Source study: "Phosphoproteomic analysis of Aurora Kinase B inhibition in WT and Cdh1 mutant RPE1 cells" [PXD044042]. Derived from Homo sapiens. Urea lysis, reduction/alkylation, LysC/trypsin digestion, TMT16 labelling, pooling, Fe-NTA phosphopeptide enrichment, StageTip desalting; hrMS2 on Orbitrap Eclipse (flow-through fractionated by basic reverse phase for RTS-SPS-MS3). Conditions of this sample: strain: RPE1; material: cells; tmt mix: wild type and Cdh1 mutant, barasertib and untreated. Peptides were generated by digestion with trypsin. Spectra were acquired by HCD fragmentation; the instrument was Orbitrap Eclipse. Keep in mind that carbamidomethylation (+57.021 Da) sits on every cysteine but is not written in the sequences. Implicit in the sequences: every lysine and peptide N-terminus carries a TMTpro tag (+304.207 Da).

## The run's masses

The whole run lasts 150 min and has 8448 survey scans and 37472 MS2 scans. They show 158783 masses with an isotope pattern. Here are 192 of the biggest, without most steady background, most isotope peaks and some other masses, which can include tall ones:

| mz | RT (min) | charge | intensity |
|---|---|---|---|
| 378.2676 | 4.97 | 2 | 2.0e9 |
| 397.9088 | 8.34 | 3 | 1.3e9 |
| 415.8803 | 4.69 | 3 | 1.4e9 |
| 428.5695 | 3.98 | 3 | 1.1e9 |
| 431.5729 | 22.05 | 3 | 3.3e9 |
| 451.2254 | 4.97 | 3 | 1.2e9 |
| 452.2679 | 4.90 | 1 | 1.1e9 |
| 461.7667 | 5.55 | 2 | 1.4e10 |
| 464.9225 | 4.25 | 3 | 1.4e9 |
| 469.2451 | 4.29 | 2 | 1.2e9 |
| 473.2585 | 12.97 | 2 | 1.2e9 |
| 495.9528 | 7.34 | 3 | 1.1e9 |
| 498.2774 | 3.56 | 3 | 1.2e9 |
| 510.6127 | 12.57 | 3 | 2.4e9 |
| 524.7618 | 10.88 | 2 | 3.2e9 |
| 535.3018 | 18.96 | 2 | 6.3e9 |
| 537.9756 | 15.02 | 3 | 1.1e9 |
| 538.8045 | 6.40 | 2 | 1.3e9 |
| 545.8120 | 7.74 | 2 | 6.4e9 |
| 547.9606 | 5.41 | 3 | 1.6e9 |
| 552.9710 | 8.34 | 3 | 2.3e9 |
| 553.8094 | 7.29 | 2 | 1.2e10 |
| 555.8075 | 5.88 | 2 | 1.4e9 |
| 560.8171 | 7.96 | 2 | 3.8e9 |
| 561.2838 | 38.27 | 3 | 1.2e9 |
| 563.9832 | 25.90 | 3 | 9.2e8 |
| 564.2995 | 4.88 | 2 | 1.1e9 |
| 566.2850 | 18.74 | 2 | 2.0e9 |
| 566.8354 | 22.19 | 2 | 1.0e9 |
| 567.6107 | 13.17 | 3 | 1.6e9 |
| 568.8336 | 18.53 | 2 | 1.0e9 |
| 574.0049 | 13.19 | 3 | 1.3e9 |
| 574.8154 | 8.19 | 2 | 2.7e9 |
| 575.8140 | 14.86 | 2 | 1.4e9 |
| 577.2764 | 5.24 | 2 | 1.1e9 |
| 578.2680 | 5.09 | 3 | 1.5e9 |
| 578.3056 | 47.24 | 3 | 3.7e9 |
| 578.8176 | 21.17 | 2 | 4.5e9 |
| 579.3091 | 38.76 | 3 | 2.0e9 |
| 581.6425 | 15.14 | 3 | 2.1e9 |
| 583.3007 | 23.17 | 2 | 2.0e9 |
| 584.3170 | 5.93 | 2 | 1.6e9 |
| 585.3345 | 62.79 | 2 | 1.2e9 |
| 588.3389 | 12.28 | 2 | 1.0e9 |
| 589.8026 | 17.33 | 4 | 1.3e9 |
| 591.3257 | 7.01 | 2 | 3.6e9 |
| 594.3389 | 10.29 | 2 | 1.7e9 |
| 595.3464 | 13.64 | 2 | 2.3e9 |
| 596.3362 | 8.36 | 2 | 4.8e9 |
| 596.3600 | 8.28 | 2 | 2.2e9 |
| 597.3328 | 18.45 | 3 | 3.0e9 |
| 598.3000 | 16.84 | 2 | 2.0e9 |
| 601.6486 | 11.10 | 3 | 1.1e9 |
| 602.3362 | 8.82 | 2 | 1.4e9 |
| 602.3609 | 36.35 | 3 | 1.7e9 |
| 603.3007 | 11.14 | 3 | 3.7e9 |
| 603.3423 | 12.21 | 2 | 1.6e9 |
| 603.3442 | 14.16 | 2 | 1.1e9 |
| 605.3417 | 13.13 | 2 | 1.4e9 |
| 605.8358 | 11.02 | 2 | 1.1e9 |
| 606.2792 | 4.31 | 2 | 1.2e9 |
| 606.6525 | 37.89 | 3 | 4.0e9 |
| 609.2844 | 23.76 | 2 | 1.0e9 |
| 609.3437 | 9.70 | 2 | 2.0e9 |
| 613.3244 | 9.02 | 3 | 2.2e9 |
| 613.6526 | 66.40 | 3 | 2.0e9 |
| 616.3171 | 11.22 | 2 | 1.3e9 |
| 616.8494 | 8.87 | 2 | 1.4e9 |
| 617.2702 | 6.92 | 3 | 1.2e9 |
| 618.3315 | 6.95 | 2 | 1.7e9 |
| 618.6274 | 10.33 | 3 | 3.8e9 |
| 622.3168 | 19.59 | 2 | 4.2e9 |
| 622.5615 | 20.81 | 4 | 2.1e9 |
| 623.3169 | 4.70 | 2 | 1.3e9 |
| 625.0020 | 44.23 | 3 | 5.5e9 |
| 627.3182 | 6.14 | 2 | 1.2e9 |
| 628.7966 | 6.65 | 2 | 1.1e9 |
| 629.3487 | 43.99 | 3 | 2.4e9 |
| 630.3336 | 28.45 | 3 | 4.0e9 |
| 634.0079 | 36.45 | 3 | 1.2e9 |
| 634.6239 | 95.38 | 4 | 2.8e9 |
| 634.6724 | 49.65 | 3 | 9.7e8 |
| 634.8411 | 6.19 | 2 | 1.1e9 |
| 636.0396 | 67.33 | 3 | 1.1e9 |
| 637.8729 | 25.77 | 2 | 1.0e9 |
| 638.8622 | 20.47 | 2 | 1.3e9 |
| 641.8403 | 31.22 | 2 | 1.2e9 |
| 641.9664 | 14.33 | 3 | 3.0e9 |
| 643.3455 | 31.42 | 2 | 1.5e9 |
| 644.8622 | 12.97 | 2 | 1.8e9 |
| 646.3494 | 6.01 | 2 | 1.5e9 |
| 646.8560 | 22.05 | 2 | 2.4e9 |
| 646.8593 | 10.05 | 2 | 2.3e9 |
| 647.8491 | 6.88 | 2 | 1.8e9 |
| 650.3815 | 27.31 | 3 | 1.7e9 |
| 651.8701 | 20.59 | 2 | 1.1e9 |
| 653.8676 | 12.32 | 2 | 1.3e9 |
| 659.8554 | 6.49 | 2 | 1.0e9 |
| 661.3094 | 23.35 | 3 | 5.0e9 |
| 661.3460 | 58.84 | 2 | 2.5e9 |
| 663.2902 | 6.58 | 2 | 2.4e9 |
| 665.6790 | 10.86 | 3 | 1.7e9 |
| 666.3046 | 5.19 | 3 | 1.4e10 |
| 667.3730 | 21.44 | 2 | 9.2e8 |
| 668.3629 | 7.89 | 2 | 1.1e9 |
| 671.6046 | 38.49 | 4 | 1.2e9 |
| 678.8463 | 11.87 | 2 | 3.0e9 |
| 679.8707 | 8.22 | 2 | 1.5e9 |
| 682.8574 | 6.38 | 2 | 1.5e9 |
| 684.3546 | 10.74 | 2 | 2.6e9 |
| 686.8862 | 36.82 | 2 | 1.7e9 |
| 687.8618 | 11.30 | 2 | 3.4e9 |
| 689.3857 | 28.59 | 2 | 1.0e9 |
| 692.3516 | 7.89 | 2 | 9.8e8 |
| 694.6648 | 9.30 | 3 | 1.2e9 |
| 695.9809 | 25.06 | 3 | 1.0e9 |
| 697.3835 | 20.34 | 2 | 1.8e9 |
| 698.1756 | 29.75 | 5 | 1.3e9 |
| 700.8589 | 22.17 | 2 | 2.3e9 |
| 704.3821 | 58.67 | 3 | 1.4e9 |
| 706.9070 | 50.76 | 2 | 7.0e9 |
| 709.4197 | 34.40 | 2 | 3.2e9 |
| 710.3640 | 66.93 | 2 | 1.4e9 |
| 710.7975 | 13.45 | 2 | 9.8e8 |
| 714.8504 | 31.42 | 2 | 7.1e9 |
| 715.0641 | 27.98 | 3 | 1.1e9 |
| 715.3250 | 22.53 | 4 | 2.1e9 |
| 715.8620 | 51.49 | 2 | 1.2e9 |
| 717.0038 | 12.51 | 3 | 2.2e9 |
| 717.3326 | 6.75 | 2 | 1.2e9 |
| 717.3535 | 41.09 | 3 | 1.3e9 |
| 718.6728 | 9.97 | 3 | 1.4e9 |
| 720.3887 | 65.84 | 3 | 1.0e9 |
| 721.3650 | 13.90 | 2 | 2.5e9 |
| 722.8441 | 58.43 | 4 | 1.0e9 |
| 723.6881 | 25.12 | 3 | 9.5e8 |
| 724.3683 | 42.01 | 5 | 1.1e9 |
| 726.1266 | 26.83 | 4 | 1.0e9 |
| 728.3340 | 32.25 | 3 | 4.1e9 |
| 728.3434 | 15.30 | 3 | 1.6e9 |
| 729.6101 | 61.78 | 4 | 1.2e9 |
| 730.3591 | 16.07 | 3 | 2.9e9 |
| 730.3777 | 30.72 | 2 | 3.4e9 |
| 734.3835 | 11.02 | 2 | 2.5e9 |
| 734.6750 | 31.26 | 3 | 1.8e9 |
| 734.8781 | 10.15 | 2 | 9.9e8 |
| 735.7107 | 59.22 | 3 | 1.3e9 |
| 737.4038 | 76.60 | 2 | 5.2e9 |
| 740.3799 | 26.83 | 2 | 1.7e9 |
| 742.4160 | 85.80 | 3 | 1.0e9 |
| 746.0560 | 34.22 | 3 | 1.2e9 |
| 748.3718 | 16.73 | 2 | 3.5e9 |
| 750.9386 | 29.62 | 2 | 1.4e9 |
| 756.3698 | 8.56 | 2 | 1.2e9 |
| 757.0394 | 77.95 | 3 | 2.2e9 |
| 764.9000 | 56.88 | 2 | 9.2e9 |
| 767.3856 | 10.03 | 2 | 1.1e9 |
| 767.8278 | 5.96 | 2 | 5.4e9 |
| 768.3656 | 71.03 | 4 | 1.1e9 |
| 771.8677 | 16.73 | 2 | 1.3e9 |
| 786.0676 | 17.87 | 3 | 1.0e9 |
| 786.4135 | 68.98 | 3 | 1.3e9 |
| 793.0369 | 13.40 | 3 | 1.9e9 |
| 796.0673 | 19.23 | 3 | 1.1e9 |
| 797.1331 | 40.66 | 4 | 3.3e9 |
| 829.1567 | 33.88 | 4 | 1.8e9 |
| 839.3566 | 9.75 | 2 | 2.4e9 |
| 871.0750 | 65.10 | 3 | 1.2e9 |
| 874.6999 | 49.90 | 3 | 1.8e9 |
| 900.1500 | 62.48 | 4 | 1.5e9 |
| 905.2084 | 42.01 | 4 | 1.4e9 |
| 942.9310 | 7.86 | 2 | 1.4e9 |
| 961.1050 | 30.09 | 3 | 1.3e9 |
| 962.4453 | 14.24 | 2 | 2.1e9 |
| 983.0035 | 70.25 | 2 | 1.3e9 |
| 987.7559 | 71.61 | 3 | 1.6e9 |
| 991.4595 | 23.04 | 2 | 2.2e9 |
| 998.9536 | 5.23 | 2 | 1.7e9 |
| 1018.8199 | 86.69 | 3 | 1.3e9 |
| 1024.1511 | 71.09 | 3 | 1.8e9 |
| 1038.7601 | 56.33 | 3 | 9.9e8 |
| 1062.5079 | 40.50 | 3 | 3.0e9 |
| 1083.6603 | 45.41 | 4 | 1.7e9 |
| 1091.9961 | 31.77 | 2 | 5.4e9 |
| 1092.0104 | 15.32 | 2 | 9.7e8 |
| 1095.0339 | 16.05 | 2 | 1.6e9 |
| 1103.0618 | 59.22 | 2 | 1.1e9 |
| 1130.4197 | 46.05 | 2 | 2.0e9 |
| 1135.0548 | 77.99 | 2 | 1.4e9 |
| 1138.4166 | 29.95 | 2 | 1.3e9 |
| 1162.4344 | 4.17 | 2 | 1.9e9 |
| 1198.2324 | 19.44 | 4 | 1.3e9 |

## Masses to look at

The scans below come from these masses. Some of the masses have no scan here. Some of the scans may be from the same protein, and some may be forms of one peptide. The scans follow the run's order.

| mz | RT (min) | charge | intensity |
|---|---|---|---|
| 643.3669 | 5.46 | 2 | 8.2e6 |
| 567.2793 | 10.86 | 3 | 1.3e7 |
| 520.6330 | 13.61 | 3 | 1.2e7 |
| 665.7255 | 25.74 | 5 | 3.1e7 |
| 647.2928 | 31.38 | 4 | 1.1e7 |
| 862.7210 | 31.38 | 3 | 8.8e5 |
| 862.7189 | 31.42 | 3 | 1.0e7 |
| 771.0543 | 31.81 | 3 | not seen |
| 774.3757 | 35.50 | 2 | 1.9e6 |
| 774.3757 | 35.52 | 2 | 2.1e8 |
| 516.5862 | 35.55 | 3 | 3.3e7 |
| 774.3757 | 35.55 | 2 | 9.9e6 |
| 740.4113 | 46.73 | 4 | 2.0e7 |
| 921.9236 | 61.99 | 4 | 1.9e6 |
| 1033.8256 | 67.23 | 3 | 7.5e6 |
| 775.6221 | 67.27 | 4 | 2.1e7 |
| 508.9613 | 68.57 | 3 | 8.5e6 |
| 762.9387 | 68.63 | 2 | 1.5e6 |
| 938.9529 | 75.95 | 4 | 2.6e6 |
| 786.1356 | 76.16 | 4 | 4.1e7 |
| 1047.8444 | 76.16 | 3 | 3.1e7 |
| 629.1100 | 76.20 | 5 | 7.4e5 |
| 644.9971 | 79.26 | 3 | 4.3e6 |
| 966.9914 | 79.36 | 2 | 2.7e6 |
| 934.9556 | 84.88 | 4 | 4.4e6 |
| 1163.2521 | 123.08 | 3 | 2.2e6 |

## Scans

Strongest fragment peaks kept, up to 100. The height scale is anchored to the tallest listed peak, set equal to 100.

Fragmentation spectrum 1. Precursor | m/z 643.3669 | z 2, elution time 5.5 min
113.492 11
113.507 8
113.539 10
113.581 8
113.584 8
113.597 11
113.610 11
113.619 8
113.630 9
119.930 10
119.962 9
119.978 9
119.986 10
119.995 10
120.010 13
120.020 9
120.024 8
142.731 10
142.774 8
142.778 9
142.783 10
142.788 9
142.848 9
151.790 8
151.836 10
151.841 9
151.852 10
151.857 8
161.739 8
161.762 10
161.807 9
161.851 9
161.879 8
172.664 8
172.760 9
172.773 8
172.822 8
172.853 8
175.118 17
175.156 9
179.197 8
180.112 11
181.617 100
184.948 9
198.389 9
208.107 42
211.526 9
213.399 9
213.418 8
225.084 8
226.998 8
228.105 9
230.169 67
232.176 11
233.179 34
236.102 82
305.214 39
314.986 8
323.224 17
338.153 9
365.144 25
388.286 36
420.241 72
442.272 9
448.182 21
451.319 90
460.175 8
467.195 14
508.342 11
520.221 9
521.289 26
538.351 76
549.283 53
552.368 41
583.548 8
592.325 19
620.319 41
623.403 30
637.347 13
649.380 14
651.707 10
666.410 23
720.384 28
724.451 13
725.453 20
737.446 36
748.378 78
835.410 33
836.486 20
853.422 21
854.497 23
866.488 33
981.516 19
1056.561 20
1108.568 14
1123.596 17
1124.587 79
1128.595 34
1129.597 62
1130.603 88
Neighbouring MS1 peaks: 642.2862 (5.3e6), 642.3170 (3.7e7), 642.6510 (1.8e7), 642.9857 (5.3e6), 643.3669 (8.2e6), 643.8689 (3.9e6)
Fragment annotation: 538.351 = y2 +KS | 666.410 = y4 +GA | 737.446 = y5 +A | 866.488 = y6 +E | 420.241 = b1 +D | 549.283 = b2 +E | 620.319 = b3 +A | 748.378 = b5 +GA | 649.380 = y4-NH3 | 521.289 = a2 | 592.325 = a3 | 720.384 = a5 | 305.214 = intact tag
Top hit: DEAGAKS
Conf.: highly likely
Close rivals: n/a
Protein: Phosphatidylinositol 3,4,5-trisphosphate 5-phosphatase 2 (INPPL1, O15357)

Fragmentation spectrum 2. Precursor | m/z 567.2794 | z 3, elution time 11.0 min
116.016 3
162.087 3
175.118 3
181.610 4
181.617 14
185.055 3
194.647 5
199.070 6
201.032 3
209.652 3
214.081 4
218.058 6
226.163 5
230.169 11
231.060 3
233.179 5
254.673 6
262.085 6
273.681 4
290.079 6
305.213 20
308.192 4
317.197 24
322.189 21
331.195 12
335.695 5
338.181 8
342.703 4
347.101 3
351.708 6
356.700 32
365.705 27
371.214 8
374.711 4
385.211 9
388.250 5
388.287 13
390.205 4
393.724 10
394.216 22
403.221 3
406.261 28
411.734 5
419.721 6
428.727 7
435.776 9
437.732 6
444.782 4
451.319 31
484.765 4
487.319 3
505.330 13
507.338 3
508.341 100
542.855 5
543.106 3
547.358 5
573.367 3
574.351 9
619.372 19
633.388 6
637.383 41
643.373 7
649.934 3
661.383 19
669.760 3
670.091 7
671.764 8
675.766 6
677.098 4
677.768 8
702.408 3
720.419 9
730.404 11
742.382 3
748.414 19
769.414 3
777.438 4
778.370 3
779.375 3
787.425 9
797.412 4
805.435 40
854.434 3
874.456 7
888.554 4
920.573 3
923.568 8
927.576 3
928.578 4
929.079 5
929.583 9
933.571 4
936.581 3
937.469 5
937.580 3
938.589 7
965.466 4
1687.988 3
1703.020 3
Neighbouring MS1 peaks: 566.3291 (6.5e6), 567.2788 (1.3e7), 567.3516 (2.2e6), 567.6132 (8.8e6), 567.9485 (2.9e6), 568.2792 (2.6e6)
Fragment annotation: 451.319 = y1 +K | 226.163 = y1^2 | 508.341 = y2 +G | 254.673 = y2^2 | 637.383 = y3 +E | 797.412 = y4 +C | 854.434 = y5 +G | 406.261 = b1 +T | 505.330 = b2 +V | 619.372 = y3-H2O | 390.205 = y4-H2O^2 | 487.319 = b2-H2O | 574.351 = b3-H3PO4 | 661.383 = b4-H3PO4 | 748.414 = b5-H3PO4 | 805.435 = b6-H3PO4 | 965.466 = b7-H3PO4 | 347.101 = GCE internal | 305.213 = intact tag
Top hit: TVS(ph)SSGCEGK
Conf.: more likely than not
Close rivals: TVSS(ph)SGCEGK [less likely]
Same sequence; the site is what is uncertain.
Protein: Protein Shroom3 (SHROOM3, Q8TF72)

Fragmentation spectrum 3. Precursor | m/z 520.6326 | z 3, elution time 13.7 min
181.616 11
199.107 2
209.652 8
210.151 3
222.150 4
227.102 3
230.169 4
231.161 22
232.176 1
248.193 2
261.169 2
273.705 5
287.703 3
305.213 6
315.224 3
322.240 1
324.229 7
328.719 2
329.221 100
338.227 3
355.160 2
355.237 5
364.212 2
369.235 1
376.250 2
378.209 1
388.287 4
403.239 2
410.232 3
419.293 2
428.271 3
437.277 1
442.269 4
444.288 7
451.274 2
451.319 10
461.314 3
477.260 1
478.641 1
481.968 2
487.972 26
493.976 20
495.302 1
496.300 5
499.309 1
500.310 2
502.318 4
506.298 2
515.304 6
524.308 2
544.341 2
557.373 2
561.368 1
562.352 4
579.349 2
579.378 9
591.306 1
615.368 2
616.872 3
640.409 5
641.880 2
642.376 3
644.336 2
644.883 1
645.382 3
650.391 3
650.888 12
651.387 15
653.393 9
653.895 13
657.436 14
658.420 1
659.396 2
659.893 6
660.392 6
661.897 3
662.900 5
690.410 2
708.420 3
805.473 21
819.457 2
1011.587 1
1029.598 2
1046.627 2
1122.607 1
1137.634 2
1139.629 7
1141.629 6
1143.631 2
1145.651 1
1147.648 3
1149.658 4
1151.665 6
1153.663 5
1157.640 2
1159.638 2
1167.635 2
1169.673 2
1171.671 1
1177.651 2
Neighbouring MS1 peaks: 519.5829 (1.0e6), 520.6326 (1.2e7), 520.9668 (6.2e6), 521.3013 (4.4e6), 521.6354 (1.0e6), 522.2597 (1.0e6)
Fragment annotation: 451.319 = y1 +K | 579.378 = y2 +Q | 708.420 = y3 +E | 805.473 = y4 +P | 403.239 = y4^2 | 461.314 = b1 +R | 231.161 = b1^2 | 287.703 = b2^2 +L | 378.209 = b3^2 +T(ph) | 561.368 = y2-H2O | 562.352 = y2-NH3 | 690.410 = y3-H2O | 557.373 = b2-NH3 | 657.436 = b3-H3PO4 | 329.221 = b3-H3PO4^2 | 442.269 = b5-H3PO4^2 | 1011.587 = b6-H3PO4 | 506.298 = b6-H3PO4^2 | 487.972 = parent-H3PO4^3 | 199.107 = PE-CO internal | 227.102 = PE internal | 355.160 = PEQ internal | 305.213 = intact tag
Top hit: RLT(ph)PEQK
Conf.: almost certain
Close rivals: n/a
Protein: Protein Shroom3 (SHROOM3, Q8TF72)

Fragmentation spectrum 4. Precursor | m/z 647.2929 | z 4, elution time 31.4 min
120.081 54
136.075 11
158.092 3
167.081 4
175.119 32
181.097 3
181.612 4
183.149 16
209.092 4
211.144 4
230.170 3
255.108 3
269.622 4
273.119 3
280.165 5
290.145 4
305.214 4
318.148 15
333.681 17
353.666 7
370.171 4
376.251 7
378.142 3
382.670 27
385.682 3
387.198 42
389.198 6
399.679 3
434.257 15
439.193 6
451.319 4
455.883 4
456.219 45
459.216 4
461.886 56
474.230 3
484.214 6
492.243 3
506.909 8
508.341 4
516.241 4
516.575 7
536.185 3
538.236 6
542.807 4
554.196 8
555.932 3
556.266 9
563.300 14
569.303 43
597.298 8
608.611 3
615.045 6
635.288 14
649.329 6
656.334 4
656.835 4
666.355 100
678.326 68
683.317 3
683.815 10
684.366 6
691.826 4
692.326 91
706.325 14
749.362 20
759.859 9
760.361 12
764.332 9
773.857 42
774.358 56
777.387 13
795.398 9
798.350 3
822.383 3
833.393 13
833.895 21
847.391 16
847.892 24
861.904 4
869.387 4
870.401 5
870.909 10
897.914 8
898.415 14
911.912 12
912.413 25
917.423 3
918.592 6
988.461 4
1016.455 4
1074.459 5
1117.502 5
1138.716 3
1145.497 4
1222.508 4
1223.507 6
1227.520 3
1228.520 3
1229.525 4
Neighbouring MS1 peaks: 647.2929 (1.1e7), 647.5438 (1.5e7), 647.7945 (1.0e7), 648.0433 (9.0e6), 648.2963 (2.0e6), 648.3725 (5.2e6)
Fragment annotation: 175.119 = y1 +R | 290.145 = y2 +D | 387.198 = y3 +P | 554.196 = y4 +S(ph) | 764.332 = y6 +PI | 382.670 = y6^2 | 434.257 = b1 +E | 563.300 = b2 +E | 678.326 = b3 +D | 749.362 = b4 +A | 492.243 = b6^2 +PH | 692.326 = b9^2 +RED | 461.886 = b9^3 | 773.857 = b10^2 +Y | 516.241 = b10^3 | 847.391 = b11^2 +F | 911.912 = b12^2 +E | 158.092 = y1-NH3 | 273.119 = y2-NH3 | 370.171 = y3-NH3 | 456.219 = y4-H3PO4 | 536.185 = y4-H2O | 569.303 = y5-H3PO4 | 666.355 = y6-H3PO4 | 333.681 = y6-H3PO4^2 | 795.398 = y7-H3PO4 | 870.401 = y14-H3PO4^2 | 683.317 = b9-H2O^2 | 683.815 = b9-NH3^2 | 183.149 = PI-CO internal | 211.144 = PI internal | 378.142 = PIS(ph) internal | 538.236 = HRED internal | 635.288 = PHRED internal | 798.350 = PHREDY internal | 120.081 = Imm-F | 136.075 = Imm-Y | 305.214 = intact tag | 516.575 = b10^3 M+1 | 774.358 = b10^2 M+1 | 847.892 = b11^2 M+1 | 870.909 = y14-H3PO4^2 M+1 | 912.413 = b12^2 M+1
Top hit: EEDAPHREDYFEPIS(ph)PDR
Conf.: almost certain
Close rivals: n/a
Protein: Protein virilizer homolog (VIRMA, Q69YN4)

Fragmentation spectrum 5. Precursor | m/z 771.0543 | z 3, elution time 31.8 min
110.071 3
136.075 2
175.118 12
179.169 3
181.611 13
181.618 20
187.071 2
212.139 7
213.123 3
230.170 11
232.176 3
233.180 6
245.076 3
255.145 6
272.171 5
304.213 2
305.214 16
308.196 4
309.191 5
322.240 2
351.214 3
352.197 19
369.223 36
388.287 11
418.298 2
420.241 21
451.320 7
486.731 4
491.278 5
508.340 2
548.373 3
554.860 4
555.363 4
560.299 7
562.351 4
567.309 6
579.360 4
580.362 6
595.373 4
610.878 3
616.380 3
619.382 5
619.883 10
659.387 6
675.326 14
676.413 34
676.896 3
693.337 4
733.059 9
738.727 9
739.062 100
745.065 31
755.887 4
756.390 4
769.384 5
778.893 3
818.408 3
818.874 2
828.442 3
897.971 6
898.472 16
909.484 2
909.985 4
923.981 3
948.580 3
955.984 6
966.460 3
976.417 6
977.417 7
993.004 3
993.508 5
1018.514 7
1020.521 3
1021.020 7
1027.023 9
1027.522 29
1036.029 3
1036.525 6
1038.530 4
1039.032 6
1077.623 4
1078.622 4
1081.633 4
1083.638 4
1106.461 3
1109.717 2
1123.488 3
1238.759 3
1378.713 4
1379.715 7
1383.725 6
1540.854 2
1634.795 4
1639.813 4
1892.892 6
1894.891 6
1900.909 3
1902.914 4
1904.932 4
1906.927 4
Fragment annotation: 175.118 = y1 +R | 272.171 = y2 +P | 369.223 = y3 +P | 579.360 = y5 +PL | 676.413 = y6 +P | 554.860 = y7^2 +K | 619.382 = y8^2 +E | 676.896 = y9^2 +D | 420.241 = b1 +D | 491.278 = b2 +A | 255.145 = y2-NH3 | 351.214 = y3-H2O | 352.197 = y3-NH3 | 659.387 = y6-NH3 | 560.299 = b3-H3PO4 | 675.326 = b4-H3PO4 | 976.417 = b7-H3PO4 | 769.384 = b9-H3PO4^2 | 308.196 = PPL internal | 305.214 = intact tag | 555.363 = y7^2 M+1 | 977.417 = b7-H3PO4 M+1
Top hit: DAS(ph)DGEDEKPPLPPR
Conf.: almost certain
Close rivals: n/a
Protein: Phosphatidylinositol 3,4,5-trisphosphate 5-phosphatase 2 (INPPL1, O15357)

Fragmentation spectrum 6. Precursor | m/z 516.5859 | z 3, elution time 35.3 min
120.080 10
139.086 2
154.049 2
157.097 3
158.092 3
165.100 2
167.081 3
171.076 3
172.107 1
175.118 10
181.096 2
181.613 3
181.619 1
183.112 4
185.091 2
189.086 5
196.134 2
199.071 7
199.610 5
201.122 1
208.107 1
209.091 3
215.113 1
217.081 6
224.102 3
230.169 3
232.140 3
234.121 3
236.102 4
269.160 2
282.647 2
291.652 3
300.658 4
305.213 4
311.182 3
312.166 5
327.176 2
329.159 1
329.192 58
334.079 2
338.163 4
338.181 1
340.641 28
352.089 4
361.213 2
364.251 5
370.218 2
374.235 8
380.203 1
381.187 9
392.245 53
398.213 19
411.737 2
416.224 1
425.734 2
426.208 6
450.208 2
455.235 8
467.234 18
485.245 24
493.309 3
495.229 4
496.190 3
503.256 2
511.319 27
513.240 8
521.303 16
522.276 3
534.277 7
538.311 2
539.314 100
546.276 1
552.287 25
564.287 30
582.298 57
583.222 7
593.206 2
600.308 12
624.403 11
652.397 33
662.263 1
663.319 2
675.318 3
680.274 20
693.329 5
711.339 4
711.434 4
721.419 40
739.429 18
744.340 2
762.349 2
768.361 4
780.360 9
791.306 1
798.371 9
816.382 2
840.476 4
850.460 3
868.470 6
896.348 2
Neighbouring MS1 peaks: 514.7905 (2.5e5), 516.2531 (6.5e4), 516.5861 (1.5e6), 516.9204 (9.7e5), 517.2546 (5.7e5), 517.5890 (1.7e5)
Fragment annotation: 175.118 = y1 +R | 232.140 = y2 +G | 329.192 = y3 +P | 165.100 = y3^2 | 496.190 = y4 +S(ph) | 583.222 = y5 +S | 680.274 = y6 +P | 340.641 = y6^2 | 896.348 = y8 +SE | 392.245 = b1 +S | 539.314 = b2 +F | 652.397 = b3 +L | 739.429 = b4 +S | 868.470 = b5 +E | 158.092 = y1-NH3 | 215.113 = y2-NH3 | 311.182 = y3-H2O | 312.166 = y3-NH3 | 398.213 = y4-H3PO4 | 199.610 = y4-H3PO4^2 | 485.245 = y5-H3PO4 | 582.298 = y6-H3PO4 | 662.263 = y6-H2O | 291.652 = y6-H3PO4^2 | 711.339 = y7-H3PO4 | 791.306 = y7-H2O | 798.371 = y8-H3PO4 | 521.303 = b2-H2O | 721.419 = b4-H2O | 850.460 = b5-H2O | 364.251 = a1 | 511.319 = a2 | 624.403 = a3 | 711.434 = a4 | 840.476 = a5 | 157.097 = PS-CO internal | 167.081 = PS-H2O internal | 183.112 = LS-H2O internal | 185.091 = PS internal | 189.086 = SE-CO internal | 199.071 = SE-H2O internal | 201.122 = LS internal | 217.081 = SE internal | 334.079 = PSS(ph)-H2O internal | 352.089 = PSS(ph) internal | 120.080 = Imm-F | 305.213 = intact tag
Top hit: SFLSEPSS(ph)PGR
Conf.: almost certain
Close rivals: n/a
Protein: Protein virilizer homolog (VIRMA, Q69YN4)

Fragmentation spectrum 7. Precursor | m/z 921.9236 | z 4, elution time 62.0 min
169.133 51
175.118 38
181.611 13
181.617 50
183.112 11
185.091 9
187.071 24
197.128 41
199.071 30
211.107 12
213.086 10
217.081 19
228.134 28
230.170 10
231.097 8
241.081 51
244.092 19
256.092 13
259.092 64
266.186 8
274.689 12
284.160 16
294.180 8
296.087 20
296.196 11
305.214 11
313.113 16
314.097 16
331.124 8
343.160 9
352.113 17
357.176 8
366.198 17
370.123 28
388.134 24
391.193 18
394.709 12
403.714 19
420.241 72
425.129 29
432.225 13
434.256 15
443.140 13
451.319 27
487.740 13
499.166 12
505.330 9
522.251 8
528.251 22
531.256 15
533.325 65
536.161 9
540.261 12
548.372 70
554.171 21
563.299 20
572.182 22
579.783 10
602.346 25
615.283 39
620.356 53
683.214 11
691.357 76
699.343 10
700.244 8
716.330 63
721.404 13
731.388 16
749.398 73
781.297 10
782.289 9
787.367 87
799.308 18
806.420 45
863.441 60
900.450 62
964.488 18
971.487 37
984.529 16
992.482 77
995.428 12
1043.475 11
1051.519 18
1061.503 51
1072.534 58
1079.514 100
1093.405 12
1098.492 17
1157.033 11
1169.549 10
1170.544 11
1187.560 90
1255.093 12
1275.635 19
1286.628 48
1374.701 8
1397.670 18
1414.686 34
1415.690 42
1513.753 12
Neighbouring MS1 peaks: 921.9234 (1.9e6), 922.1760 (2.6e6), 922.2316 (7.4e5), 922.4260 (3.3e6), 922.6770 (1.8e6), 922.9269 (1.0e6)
Fragment annotation: 175.118 = y1 +R | 391.193 = y3 +TD | 528.251 = y4 +H | 615.283 = y5 +S | 716.330 = y6 +T | 787.367 = y7 +A | 900.450 = y8 +L | 971.487 = y9 +A | 1072.534 = y10 +T | 1187.560 = y11 +D | 1286.628 = y12 +V | 1414.686 = y13 +Q | 1513.753 = y14 +V | 420.241 = b1 +D | 533.325 = b2 +I | 620.356 = b3 +S | 749.398 = b4 +E | 806.420 = b5 +G | 863.441 = b6 +G | 992.482 = b7 +E | 1079.514 = b8 +S | 1275.635 = b10 +PV | 1374.701 = b11 +V | 1169.549 = y11-H2O | 1170.544 = y11-NH3 | 1397.670 = y13-NH3 | 602.346 = b3-H2O | 731.388 = b4-H2O | 1061.503 = b8-H2O | 505.330 = a2 | 721.404 = a4 | 964.488 = a7 | 1051.519 = a8 | 169.133 = PV-CO internal | 185.091 = SP internal | 187.071 = EG internal | 197.128 = PV internal | 199.071 = SE-H2O internal | 217.081 = SE internal | 228.134 = VQ internal | 231.097 = EE-CO internal | 241.081 = EE-H2O internal | 244.092 = EGG internal | 259.092 = EE internal | 284.160 = SPV internal | 296.196 = PVV internal | 331.124 = SEGG internal | 343.160 = QVD internal | 357.176 = EVQ internal | 370.123 = EEE-H2O internal | 388.134 = EEE internal | 305.214 = intact tag | 1415.690 = y13 M+1
Top hit: DISEGGESPVVQS(ph)DEEEVQVDTALATSHTDR
Conf.: almost certain
Close rivals: n/a
Protein: Dysbindin (DTNBP1, Q96EV8)

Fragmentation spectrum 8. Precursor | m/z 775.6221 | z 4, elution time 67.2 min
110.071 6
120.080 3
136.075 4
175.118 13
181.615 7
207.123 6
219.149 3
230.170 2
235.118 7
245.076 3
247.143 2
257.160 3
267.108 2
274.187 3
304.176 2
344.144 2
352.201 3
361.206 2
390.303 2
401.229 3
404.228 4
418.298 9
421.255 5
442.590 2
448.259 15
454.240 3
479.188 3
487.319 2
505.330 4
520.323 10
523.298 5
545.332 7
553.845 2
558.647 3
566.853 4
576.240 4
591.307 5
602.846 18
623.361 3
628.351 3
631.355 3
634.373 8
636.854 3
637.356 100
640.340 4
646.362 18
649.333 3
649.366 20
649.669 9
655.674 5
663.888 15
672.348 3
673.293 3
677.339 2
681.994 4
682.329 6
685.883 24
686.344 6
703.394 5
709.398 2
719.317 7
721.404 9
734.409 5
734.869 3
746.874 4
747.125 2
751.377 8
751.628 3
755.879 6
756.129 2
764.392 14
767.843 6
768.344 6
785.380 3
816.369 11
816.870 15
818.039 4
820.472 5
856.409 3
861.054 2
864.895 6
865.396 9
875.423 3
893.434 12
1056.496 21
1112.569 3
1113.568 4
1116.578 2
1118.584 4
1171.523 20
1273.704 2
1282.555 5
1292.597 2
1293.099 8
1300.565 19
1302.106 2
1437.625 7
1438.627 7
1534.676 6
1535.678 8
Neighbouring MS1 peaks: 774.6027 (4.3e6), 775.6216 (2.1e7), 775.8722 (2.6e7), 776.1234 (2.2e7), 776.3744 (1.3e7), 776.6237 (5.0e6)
Fragment annotation: 175.118 = y1 +R | 274.187 = y2 +V | 421.255 = y3 +F | 520.323 = y4 +V | 649.366 = y5 +E | 764.392 = y6 +D | 893.434 = y7 +E | 1056.496 = y8 +Y | 1171.523 = y9 +D | 1300.565 = y10 +E | 1437.625 = y11 +H | 719.317 = y11^2 | 1534.676 = y12 +P | 767.843 = y12^2 | 816.369 = y13^2 +P | 864.895 = y14^2 +P | 418.298 = b1 +I | 505.330 = b2 +S | 634.373 = b3 +E | 721.404 = b4 +S | 820.472 = b5 +V | 545.332 = b7^2 +LR | 602.846 = b8^2 +D | 686.344 = b9^2 +S(ph) | 734.869 = b10^2 +P | 681.994 = b15^3 | 257.160 = y2-NH3 | 404.228 = y3-NH3 | 631.355 = y5-H2O | 875.423 = y7-H2O | 1282.555 = y10-H2O | 1292.597 = y22-H3PO4^2 | 487.319 = b2-H2O | 703.394 = b4-H2O | 1273.704 = b9-H3PO4 | 637.356 = b9-H3PO4^2 | 677.339 = b9-H2O^2 | 685.883 = b10-H3PO4^2 | 734.409 = b11-H3PO4^2 | 390.303 = a1 | 207.123 = PH-CO internal | 219.149 = VF-CO internal | 235.118 = PH internal | 245.076 = ED internal | 247.143 = VF internal | 267.108 = HE internal | 344.144 = DEV internal | 479.188 = PHED internal | 576.240 = PPHED internal | 673.293 = PPPHED internal | 110.071 = Imm-H | 120.080 = Imm-F | 136.075 = Imm-Y | 682.329 = b15^3 M+1 | 768.344 = y12^2 M+1 | 816.870 = y13^2 M+1 | 865.396 = y14^2 M+1 | 1438.627 = y11 M+1 | 1535.678 = y12 M+1
Top hit: ISESVLRDS(ph)PPPHEDYEDEVFVR
Conf.: almost certain
Close rivals: n/a
Protein: Protein Shroom3 (SHROOM3, Q8TF72)

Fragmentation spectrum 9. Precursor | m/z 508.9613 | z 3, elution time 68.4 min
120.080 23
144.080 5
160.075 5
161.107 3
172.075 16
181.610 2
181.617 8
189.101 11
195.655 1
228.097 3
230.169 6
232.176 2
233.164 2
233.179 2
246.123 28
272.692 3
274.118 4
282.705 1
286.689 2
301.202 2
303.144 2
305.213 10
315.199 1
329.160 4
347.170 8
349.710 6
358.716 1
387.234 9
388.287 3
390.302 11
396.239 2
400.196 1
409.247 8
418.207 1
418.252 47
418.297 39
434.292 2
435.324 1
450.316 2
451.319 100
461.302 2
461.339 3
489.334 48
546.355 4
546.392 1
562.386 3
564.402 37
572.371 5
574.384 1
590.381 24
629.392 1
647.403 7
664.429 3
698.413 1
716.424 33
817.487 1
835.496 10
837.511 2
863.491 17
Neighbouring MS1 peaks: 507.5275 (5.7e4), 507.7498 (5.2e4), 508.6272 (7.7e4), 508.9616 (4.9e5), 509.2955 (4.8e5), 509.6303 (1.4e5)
Fragment annotation: 451.319 = y1 +K | 564.402 = y2 +L | 282.705 = y2^2 | 418.297 = b1 +I | 489.334 = b2 +A | 590.381 = b3 +T | 647.403 = b4 +G | 434.292 = y1-NH3 | 546.392 = y2-H2O | 837.511 = y5-H3PO4 | 572.371 = b3-H2O | 629.392 = b4-H2O | 716.424 = b5-H3PO4 | 863.491 = b6-H3PO4 | 390.302 = a1 | 461.339 = a2 | 562.386 = a3 | 120.080 = Imm-F | 305.213 = intact tag
Top hit: IATGS(ph)FLK
Conf.: almost certain
Close rivals: n/a
Protein: Bifunctional phosphoribosylaminoimidazole carboxylase/phosphoribosylaminoimidazole succinocarboxamide synthetase (PAICS, P22234)

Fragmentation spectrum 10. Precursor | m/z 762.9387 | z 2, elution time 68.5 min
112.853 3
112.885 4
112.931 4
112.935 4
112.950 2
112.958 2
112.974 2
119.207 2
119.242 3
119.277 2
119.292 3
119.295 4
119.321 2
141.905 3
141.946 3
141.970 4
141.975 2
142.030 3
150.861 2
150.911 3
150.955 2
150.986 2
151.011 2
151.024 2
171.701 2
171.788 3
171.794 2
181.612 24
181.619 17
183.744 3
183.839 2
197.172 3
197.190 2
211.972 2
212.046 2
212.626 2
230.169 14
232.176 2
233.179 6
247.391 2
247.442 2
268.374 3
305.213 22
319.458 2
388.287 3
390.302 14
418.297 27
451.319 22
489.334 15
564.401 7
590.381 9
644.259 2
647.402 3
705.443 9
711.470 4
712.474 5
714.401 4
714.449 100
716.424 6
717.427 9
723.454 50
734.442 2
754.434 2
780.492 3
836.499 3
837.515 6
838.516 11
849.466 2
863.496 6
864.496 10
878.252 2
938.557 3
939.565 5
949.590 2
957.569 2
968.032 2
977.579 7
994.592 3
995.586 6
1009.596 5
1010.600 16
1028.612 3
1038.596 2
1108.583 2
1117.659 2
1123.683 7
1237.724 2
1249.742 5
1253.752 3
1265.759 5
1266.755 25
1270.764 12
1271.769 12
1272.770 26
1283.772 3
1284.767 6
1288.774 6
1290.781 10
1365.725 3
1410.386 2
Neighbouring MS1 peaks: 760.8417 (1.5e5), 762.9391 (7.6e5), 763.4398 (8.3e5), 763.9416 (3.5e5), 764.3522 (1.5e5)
Same neutral mass as scan 9, at another charge and at about the same time. Shared peaks include that scan's b1, b2, b3, b4, y1 and y2.
Fragment annotation: 451.319 = y1 +K | 564.401 = y2 +L | 711.470 = y3 +F | 418.297 = b1 +I | 489.334 = b2 +A | 590.381 = b3 +T | 647.402 = b4 +G | 780.492 = y4-H3PO4 | 837.515 = y5-H3PO4 | 938.557 = y6-H3PO4 | 1009.596 = y7-H3PO4 | 716.424 = b5-H3PO4 | 863.496 = b6-H3PO4 | 390.302 = a1 | 305.213 = intact tag
Top hit: IATGS(ph)FLK
Conf.: almost certain
Close rivals: n/a
Protein: Bifunctional phosphoribosylaminoimidazole carboxylase/phosphoribosylaminoimidazole succinocarboxamide synthetase (PAICS, P22234)

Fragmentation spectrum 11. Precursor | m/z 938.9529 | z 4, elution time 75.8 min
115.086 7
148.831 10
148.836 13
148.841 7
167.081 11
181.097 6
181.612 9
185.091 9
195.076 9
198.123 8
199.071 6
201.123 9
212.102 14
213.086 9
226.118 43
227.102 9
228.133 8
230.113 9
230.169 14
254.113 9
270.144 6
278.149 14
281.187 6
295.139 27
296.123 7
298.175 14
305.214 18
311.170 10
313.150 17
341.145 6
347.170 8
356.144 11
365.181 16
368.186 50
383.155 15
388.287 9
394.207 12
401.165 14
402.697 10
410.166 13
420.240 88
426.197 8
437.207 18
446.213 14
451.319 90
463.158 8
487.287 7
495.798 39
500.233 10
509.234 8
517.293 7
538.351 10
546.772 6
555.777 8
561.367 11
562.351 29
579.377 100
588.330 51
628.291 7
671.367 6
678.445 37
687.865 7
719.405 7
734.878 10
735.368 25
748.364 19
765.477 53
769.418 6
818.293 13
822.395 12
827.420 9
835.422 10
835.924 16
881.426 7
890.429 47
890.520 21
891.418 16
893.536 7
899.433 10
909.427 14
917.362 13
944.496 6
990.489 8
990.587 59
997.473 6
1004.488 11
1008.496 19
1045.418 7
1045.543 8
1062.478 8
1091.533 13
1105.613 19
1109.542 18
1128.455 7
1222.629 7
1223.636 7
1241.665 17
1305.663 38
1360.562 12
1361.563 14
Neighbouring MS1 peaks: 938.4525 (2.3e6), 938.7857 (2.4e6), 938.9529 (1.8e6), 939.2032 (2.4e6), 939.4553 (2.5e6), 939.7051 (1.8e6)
Fragment annotation: 451.319 = y1 +K | 579.377 = y2 +Q | 678.445 = y3 +V | 765.477 = y4 +S | 893.536 = y5 +Q | 990.587 = y6 +P | 495.798 = y6^2 | 1105.613 = y7 +D | 944.496 = y14^2 | 420.240 = b1 +D | 517.293 = b2 +P | 588.330 = b3 +A | 735.368 = b4 +M(ox) | 822.395 = b5 +S | 909.427 = b6 +S | 1008.496 = b7 +V | 1109.542 = b8 +T | 1222.629 = b9 +L | 561.367 = y2-H2O | 562.351 = y2-NH3 | 487.287 = y6-NH3^2 | 671.367 = b4-CH4SO | 891.418 = b6-H2O | 990.489 = b7-H2O | 1045.543 = b8-CH4SO | 1091.533 = b8-H2O | 1305.663 = b10-H3PO4 | 185.091 = DP-CO internal | 198.123 = PQ-CO internal | 201.123 = VT internal | 212.102 = QT-H2O internal | 213.086 = DP internal | 226.118 = PQ internal | 227.102 = PE internal | 228.133 = VQ internal | 230.113 = QT internal | 295.139 = PQS-H2O internal | 313.150 = PQS internal | 341.145 = DPQ internal | 356.144 = PEE internal | 463.158 = PPTS(ph) internal | 305.214 = intact tag | 1223.636 = b9 M+1
Top hit: DPAM(ox)SSVTLT(ph)PPTS(ph)PEEVQTVDPQSVQK
Conf.: more likely than not
Close rivals: DPAM(ox)SSVTLT(ph)PPT(ph)SPEEVQTVDPQSVQK [less likely]; DPAM(ox)SSVTLTPPT(ph)S(ph)PEEVQTVDPQSVQK [less likely]
Same sequence; the site is what is uncertain.
Protein: Mediator of RNA polymerase II transcription subunit 13 (MED13, Q9UHV7)

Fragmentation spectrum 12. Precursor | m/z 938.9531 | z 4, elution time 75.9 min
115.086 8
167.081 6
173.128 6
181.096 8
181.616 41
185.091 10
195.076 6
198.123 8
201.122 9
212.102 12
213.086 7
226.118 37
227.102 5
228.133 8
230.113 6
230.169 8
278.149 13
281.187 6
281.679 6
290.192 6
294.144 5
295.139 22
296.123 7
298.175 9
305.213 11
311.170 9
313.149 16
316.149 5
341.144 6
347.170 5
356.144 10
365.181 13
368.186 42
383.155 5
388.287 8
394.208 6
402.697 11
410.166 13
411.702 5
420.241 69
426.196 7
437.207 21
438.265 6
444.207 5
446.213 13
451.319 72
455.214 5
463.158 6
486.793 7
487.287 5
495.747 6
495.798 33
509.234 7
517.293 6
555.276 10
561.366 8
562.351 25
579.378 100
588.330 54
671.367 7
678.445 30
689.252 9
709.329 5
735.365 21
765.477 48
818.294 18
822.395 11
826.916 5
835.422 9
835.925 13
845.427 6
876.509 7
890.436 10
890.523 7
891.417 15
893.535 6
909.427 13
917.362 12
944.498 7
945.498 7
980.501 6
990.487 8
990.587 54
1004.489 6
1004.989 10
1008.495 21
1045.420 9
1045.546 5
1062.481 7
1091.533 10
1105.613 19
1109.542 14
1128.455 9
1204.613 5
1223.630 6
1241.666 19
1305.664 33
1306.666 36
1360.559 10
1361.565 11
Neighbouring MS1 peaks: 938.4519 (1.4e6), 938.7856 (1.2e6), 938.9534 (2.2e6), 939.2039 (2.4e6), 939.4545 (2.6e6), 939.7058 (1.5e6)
Fragment annotation: 451.319 = y1 +K | 579.378 = y2 +Q | 290.192 = y2^2 | 678.445 = y3 +V | 765.477 = y4 +S | 893.535 = y5 +Q | 990.587 = y6 +P | 495.798 = y6^2 | 1105.613 = y7 +D | 944.498 = y14^2 | 420.241 = b1 +D | 517.293 = b2 +P | 588.330 = b3 +A | 735.365 = b4 +M(ox) | 822.395 = b5 +S | 909.427 = b6 +S | 1008.495 = b7 +V | 1109.542 = b8 +T | 561.366 = y2-H2O | 562.351 = y2-NH3 | 281.679 = y2-NH3^2 | 876.509 = y5-NH3 | 438.265 = y5-H2O^2 | 486.793 = y6-H2O^2 | 487.287 = y6-NH3^2 | 671.367 = b4-CH4SO | 845.427 = b6-CH4SO | 891.417 = b6-H2O | 990.487 = b7-H2O | 1045.546 = b8-CH4SO | 1091.533 = b8-H2O | 1204.613 = b9-H2O | 1305.664 = b10-H3PO4 | 980.501 = a7 | 173.128 = VT-CO internal | 185.091 = DP-CO internal | 198.123 = PQ-CO internal | 201.122 = VT internal | 212.102 = QT-H2O internal | 213.086 = DP internal | 226.118 = PQ internal | 227.102 = PE internal | 228.133 = VQ internal | 230.113 = QT internal | 295.139 = PQS-H2O internal | 313.149 = PQS internal | 316.149 = TVD internal | 341.144 = DPQ internal | 356.144 = PEE internal | 444.207 = QTVD internal | 455.214 = PEEV internal | 463.158 = PPTS(ph) internal | 689.252 = PPTS(ph)PE internal | 305.213 = intact tag | 1306.666 = b10-H3PO4 M+1
Top hit: DPAM(ox)SSVTLT(ph)PPTS(ph)PEEVQTVDPQSVQK
Conf.: more likely than not
Close rivals: DPAM(ox)SSVTLT(ph)PPT(ph)SPEEVQTVDPQSVQK [less likely]; DPAM(ox)SSVTLTPPT(ph)S(ph)PEEVQTVDPQSVQK [less likely]
Same sequence; the site is what is uncertain.
Protein: Mediator of RNA polymerase II transcription subunit 13 (MED13, Q9UHV7)

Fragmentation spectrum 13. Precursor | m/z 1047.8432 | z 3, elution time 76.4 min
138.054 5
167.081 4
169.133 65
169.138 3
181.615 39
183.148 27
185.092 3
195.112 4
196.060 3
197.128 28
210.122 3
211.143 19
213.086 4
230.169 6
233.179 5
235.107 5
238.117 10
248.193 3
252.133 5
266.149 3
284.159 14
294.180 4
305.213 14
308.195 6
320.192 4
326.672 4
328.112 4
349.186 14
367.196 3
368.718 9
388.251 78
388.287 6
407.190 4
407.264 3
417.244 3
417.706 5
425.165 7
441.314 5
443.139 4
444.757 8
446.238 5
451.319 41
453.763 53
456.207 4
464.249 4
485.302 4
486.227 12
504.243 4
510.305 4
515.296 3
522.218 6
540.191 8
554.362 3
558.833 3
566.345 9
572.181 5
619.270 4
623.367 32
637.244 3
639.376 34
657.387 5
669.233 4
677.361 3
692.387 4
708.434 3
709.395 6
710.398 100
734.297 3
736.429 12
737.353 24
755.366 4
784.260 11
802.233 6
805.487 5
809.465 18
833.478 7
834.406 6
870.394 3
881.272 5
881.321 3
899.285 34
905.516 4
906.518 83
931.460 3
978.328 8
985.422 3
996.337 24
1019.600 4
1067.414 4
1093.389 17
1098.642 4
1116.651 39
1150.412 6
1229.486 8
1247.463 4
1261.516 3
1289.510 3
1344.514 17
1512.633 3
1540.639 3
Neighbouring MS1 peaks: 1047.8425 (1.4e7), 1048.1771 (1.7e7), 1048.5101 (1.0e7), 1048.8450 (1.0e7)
Fragment annotation: 451.319 = y1 +K | 566.345 = y2 +D | 623.367 = y3 +G | 710.398 = y4 +S | 809.465 = y5 +V | 906.518 = y6 +P | 453.763 = y6^2 | 1019.600 = y7 +L | 510.305 = y7^2 | 1116.651 = y8 +P | 558.833 = y8^2 | 486.227 = b1 +T(ph) | 737.353 = b4 +PPG | 834.406 = b5 +P | 931.460 = b6 +P | 692.387 = y4-H2O | 444.757 = y6-H2O^2 | 1098.642 = y8-H2O | 485.302 = b2-H3PO4 | 639.376 = b4-H3PO4 | 736.429 = b5-H3PO4 | 833.478 = b6-H3PO4 | 169.133 = PV-CO internal | 183.148 = PL-CO internal | 185.092 = PD-CO internal | 195.112 = PP internal | 197.128 = PV internal | 211.143 = PL internal | 213.086 = PD internal | 252.133 = PPG internal | 266.149 = PVS-H2O internal | 284.159 = PVS internal | 294.180 = PVP internal | 308.195 = PLP internal | 328.112 = PDD internal | 349.186 = PPGP internal | 407.190 = PPPD internal | 407.264 = PVPL internal | 425.165 = PPDD internal | 443.139 = PDDD internal | 446.238 = PPGPP internal | 456.207 = PVSGD internal | 504.243 = PPPPD internal | 522.218 = PPPDD internal | 540.191 = PPDDD internal | 572.181 = PDDDE internal | 619.270 = PPPPDD internal | 637.244 = PPPDDD internal | 669.233 = PPDDDE internal | 305.213 = intact tag
Top hit: T(ph)PPGPPPPDDDEDDPVPLPVSGDK
Conf.: almost certain
Close rivals: n/a
Protein: Protein virilizer homolog (VIRMA, Q69YN4)

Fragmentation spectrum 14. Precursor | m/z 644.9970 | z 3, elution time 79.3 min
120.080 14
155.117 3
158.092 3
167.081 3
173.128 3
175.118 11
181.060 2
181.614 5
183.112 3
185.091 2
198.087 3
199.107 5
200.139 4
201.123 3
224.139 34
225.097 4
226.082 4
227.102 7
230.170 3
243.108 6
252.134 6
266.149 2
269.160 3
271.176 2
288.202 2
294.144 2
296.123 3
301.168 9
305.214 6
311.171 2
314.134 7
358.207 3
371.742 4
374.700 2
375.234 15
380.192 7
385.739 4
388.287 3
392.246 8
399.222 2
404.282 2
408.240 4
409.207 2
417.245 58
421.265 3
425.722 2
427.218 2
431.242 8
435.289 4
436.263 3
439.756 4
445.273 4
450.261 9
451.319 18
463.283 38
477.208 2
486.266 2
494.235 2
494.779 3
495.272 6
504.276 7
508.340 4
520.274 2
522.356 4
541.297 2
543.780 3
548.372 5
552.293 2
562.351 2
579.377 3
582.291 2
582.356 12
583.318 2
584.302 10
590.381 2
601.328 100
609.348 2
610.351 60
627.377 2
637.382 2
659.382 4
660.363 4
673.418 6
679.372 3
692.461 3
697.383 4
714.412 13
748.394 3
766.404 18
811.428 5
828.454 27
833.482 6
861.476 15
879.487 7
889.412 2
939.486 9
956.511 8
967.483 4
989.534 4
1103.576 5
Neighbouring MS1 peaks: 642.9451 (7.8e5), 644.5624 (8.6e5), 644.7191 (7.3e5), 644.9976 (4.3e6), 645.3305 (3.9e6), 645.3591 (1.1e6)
Fragment annotation: 175.118 = y1 +R | 288.202 = y2 +L | 375.234 = y3 +S | 504.276 = y4 +E | 601.328 = y5 +P | 301.168 = y5^2 | 714.412 = y6 +I | 828.454 = y7 +N | 956.511 = y8 +Q | 392.246 = b1 +S | 463.283 = b2 +A | 610.351 = b3 +F | 697.383 = b4 +S | 158.092 = y1-NH3 | 271.176 = y2-NH3 | 358.207 = y3-NH3 | 486.266 = y4-H2O | 583.318 = y5-H2O | 584.302 = y5-NH3 | 811.428 = y7-NH3 | 939.486 = y8-NH3 | 445.273 = b2-H2O | 679.372 = b4-H2O | 766.404 = b5-H3PO4 | 879.487 = b6-H3PO4 | 435.289 = a2 | 582.356 = a3 | 173.128 = SL-CO internal | 183.112 = SL-H2O internal | 199.107 = PE-CO internal | 201.123 = SL internal | 227.102 = PE internal | 243.108 = QN internal | 296.123 = PES-H2O internal | 314.134 = PES internal | 427.218 = IPES internal | 120.080 = Imm-F | 305.214 = intact tag
Top hit: SAFSS(ph)LQNIPESLR
Conf.: highly likely
Close rivals: SAFS(ph)SLQNIPESLR [less likely]
Same sequence; the site is what is uncertain.
Protein: Protein Shroom3 (SHROOM3, Q8TF72)

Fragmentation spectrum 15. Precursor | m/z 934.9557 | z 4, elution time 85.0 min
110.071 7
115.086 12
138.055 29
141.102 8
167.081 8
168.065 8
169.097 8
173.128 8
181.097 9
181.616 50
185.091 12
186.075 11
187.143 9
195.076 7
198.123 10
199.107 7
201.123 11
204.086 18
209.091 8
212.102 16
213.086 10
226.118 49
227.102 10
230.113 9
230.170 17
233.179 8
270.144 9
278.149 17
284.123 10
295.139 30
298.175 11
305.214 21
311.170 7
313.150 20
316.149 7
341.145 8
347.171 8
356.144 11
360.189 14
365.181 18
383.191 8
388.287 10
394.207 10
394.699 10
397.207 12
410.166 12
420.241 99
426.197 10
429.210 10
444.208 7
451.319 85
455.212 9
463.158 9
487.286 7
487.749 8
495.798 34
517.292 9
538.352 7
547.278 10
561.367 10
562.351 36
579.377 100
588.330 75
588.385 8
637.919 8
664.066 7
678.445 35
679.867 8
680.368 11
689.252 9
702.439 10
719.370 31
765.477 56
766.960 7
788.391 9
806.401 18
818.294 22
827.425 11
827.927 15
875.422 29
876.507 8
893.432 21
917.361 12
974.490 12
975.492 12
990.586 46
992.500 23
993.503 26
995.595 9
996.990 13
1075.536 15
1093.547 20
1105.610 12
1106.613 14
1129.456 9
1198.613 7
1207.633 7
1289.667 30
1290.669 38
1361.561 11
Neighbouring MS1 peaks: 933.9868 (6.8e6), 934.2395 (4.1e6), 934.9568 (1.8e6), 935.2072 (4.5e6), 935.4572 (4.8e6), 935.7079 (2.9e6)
Fragment annotation: 451.319 = y1 +K | 579.377 = y2 +Q | 678.445 = y3 +V | 765.477 = y4 +S | 990.586 = y6 +PQ | 495.798 = y6^2 | 1105.610 = y7 +D | 420.241 = b1 +D | 517.292 = b2 +P | 588.330 = b3 +A | 719.370 = b4 +M | 806.401 = b5 +S | 893.432 = b6 +S | 992.500 = b7 +V | 1093.547 = b8 +T | 561.367 = y2-H2O | 562.351 = y2-NH3 | 876.507 = y5-NH3 | 487.286 = y6-NH3^2 | 788.391 = b5-H2O | 875.422 = b6-H2O | 974.490 = b7-H2O | 1075.536 = b8-H2O | 1289.667 = b10-H3PO4 | 141.102 = PA-CO internal | 169.097 = PA internal | 173.128 = VT-CO internal | 181.097 = PT-H2O internal | 185.091 = DP-CO internal | 198.123 = PQ-CO internal | 199.107 = PT internal | 201.123 = VT internal | 209.091 = PE-H2O internal | 212.102 = QT-H2O internal | 213.086 = DP internal | 226.118 = PQ internal | 227.102 = PE internal | 230.113 = QT internal | 295.139 = PQS-H2O internal | 313.150 = PQS internal | 316.149 = TVD internal | 341.145 = DPQ internal | 356.144 = PEE internal | 444.208 = QTVD internal | 455.212 = PEEV internal | 463.158 = PPTS(ph) internal | 689.252 = PPTS(ph)PE internal | 305.214 = intact tag | 975.492 = b7-H2O M+1 | 993.503 = b7 M+1 | 1106.613 = y7 M+1 | 1290.669 = b10-H3PO4 M+1
Top hit: DPAMSSVTLT(ph)PPTS(ph)PEEVQTVDPQSVQK
Conf.: more likely than not
Close rivals: DPAMSSVTLT(ph)PPT(ph)SPEEVQTVDPQSVQK [less likely]; DPAMSSVTLT(ph)PPTSPEEVQT(ph)VDPQSVQK [less likely]; DPAMSSVTLTPPT(ph)S(ph)PEEVQTVDPQSVQK [less likely]
Same sequence; the site is what is uncertain.
Protein: Mediator of RNA polymerase II transcription subunit 13 (MED13, Q9UHV7)

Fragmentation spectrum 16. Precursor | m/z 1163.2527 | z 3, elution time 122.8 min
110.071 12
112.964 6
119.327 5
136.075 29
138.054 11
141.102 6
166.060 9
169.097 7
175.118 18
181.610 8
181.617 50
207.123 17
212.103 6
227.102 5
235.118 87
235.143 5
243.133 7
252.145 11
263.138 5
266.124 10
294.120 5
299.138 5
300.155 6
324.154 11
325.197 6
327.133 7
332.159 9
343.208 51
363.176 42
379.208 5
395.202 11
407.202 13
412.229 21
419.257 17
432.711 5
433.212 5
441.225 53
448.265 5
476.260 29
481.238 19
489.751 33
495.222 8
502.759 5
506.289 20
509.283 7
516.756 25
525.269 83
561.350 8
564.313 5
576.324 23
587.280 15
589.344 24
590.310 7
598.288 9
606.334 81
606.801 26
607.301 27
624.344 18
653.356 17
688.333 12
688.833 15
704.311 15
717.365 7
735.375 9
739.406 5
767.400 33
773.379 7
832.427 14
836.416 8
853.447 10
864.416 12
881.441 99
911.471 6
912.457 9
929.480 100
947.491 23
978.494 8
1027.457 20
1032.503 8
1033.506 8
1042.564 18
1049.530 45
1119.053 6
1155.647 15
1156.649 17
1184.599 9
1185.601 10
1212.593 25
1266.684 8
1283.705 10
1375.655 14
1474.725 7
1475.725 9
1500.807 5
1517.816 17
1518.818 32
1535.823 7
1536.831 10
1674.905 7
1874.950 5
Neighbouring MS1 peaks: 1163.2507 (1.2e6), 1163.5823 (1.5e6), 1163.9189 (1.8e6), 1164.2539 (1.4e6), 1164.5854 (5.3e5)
Fragment annotation: 175.118 = y1 +R | 343.208 = y3 +PA | 704.311 = y6 +PPS(ph) | 1027.457 = y9 +PPE | 419.257 = b1 +N | 506.289 = b2 +S | 653.356 = b3 +F | 767.400 = b4 +N | 881.441 = b5 +N | 978.494 = b6 +P | 1049.530 = b7 +A | 1212.593 = b8 +Y | 1375.655 = b9 +Y | 1474.725 = b10 +V | 325.197 = y3-H2O | 412.229 = y4-H3PO4 | 509.283 = y5-H3PO4 | 606.334 = y6-H3PO4 | 735.375 = y7-H3PO4 | 832.427 = y8-H3PO4 | 929.480 = y9-H3PO4 | 1042.564 = y10-H3PO4 | 1155.647 = y11-H3PO4 | 1283.705 = y12-H3PO4 | 1517.816 = y14-H3PO4 | 864.416 = b5-NH3 | 1032.503 = b7-NH3 | 739.406 = a4 | 853.447 = a5 | 1184.599 = a8 | 141.102 = PA-CO internal | 169.097 = PA internal | 207.123 = PH-CO internal | 212.103 = NP internal | 227.102 = PE internal | 235.118 = PH internal | 235.143 = YV-CO internal | 243.133 = LE internal | 263.138 = YV internal | 266.124 = HQ internal | 299.138 = YY-CO internal | 300.155 = LEG internal | 324.154 = PPE internal | 327.133 = YY internal | 332.159 = PAY internal | 363.176 = PHQ internal | 379.208 = HQL internal | 476.260 = PHQL internal | 495.222 = PAYY internal | 589.344 = PHQLL internal | 110.071 = Imm-H | 136.075 = Imm-Y | 1033.506 = b7-NH3 M+1 | 1156.649 = y11-H3PO4 M+1 | 1185.601 = a8 M+1 | 1475.725 = b10 M+1
Top hit: NSFNNPAYYVLEGVPHQLLPPEPPS(ph)PAR
Conf.: almost certain
Close rivals: n/a
Protein: Phosphatidylinositol 3,4,5-trisphosphate 5-phosphatase 2 (INPPL1, O15357)

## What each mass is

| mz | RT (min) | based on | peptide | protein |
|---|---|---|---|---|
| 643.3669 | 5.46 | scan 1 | DEAGAKS | INPPL1 |
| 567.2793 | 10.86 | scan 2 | TVS(ph)SSGCEGK (site uncertain) | SHROOM3 |
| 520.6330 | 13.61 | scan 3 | RLT(ph)PEQK | SHROOM3 |
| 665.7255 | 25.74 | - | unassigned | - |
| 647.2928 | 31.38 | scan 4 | EEDAPHREDYFEPIS(ph)PDR | VIRMA |
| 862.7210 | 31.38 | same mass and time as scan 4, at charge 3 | EEDAPHREDYFEPIS(ph)PDR | VIRMA |
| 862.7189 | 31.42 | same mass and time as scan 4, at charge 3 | EEDAPHREDYFEPIS(ph)PDR | VIRMA |
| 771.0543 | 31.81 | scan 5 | DAS(ph)DGEDEKPPLPPR | INPPL1 |
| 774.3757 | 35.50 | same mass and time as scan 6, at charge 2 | SFLSEPSS(ph)PGR | VIRMA |
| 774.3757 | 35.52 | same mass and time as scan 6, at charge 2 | SFLSEPSS(ph)PGR | VIRMA |
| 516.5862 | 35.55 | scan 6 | SFLSEPSS(ph)PGR | VIRMA |
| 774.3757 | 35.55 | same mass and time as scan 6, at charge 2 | SFLSEPSS(ph)PGR | VIRMA |
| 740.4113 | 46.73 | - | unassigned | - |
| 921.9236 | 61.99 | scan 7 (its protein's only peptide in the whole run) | DISEGGESPVVQS(ph)DEEEVQVDTALATSHTDR | DTNBP1 (rests on one peptide) |
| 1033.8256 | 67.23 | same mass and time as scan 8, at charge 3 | ISESVLRDS(ph)PPPHEDYEDEVFVR | SHROOM3 |
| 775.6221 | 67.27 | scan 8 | ISESVLRDS(ph)PPPHEDYEDEVFVR | SHROOM3 |
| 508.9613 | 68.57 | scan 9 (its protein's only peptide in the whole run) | IATGS(ph)FLK | PAICS (rests on one peptide) |
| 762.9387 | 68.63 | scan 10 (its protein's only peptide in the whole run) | IATGS(ph)FLK | PAICS (rests on one peptide) |
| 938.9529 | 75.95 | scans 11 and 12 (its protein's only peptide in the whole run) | DPAM(ox)SSVTLT(ph)PPTS(ph)PEEVQTVDPQSVQK (site uncertain) | MED13 (rests on one peptide) |
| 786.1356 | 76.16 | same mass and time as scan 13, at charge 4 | T(ph)PPGPPPPDDDEDDPVPLPVSGDK | VIRMA |
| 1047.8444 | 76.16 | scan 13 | T(ph)PPGPPPPDDDEDDPVPLPVSGDK | VIRMA |
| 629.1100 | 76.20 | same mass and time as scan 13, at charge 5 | T(ph)PPGPPPPDDDEDDPVPLPVSGDK | VIRMA |
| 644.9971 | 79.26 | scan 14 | SAFSS(ph)LQNIPESLR (site uncertain) | SHROOM3 |
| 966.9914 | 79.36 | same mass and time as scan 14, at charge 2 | SAFSS(ph)LQNIPESLR (site uncertain) | SHROOM3 |
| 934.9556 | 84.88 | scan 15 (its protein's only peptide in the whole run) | DPAMSSVTLT(ph)PPTS(ph)PEEVQTVDPQSVQK (site uncertain) | MED13 (rests on one peptide) |
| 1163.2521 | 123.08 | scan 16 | NSFNNPAYYVLEGVPHQLLPPEPPS(ph)PAR | INPPL1 |

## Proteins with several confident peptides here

- Scans 1, 5 and 16: 3 peptides of Phosphatidylinositol 3,4,5-trisphosphate 5-phosphatase 2 (INPPL1, O15357). These scans cover residues 130-144, 894-900 and 979-1006 of its 1258 residues.
- Scans 2, 3, 8 and 14: 4 peptides of Protein Shroom3 (SHROOM3, Q8TF72). These scans cover residues 660-673, 1010-1016, 1489-1511 and 1723-1732 of its 1996 residues.
- Scans 4, 6 and 13: 3 peptides of Protein virilizer homolog (VIRMA, Q69YN4). These scans cover residues 184-225 and 1572-1582 of its 1812 residues.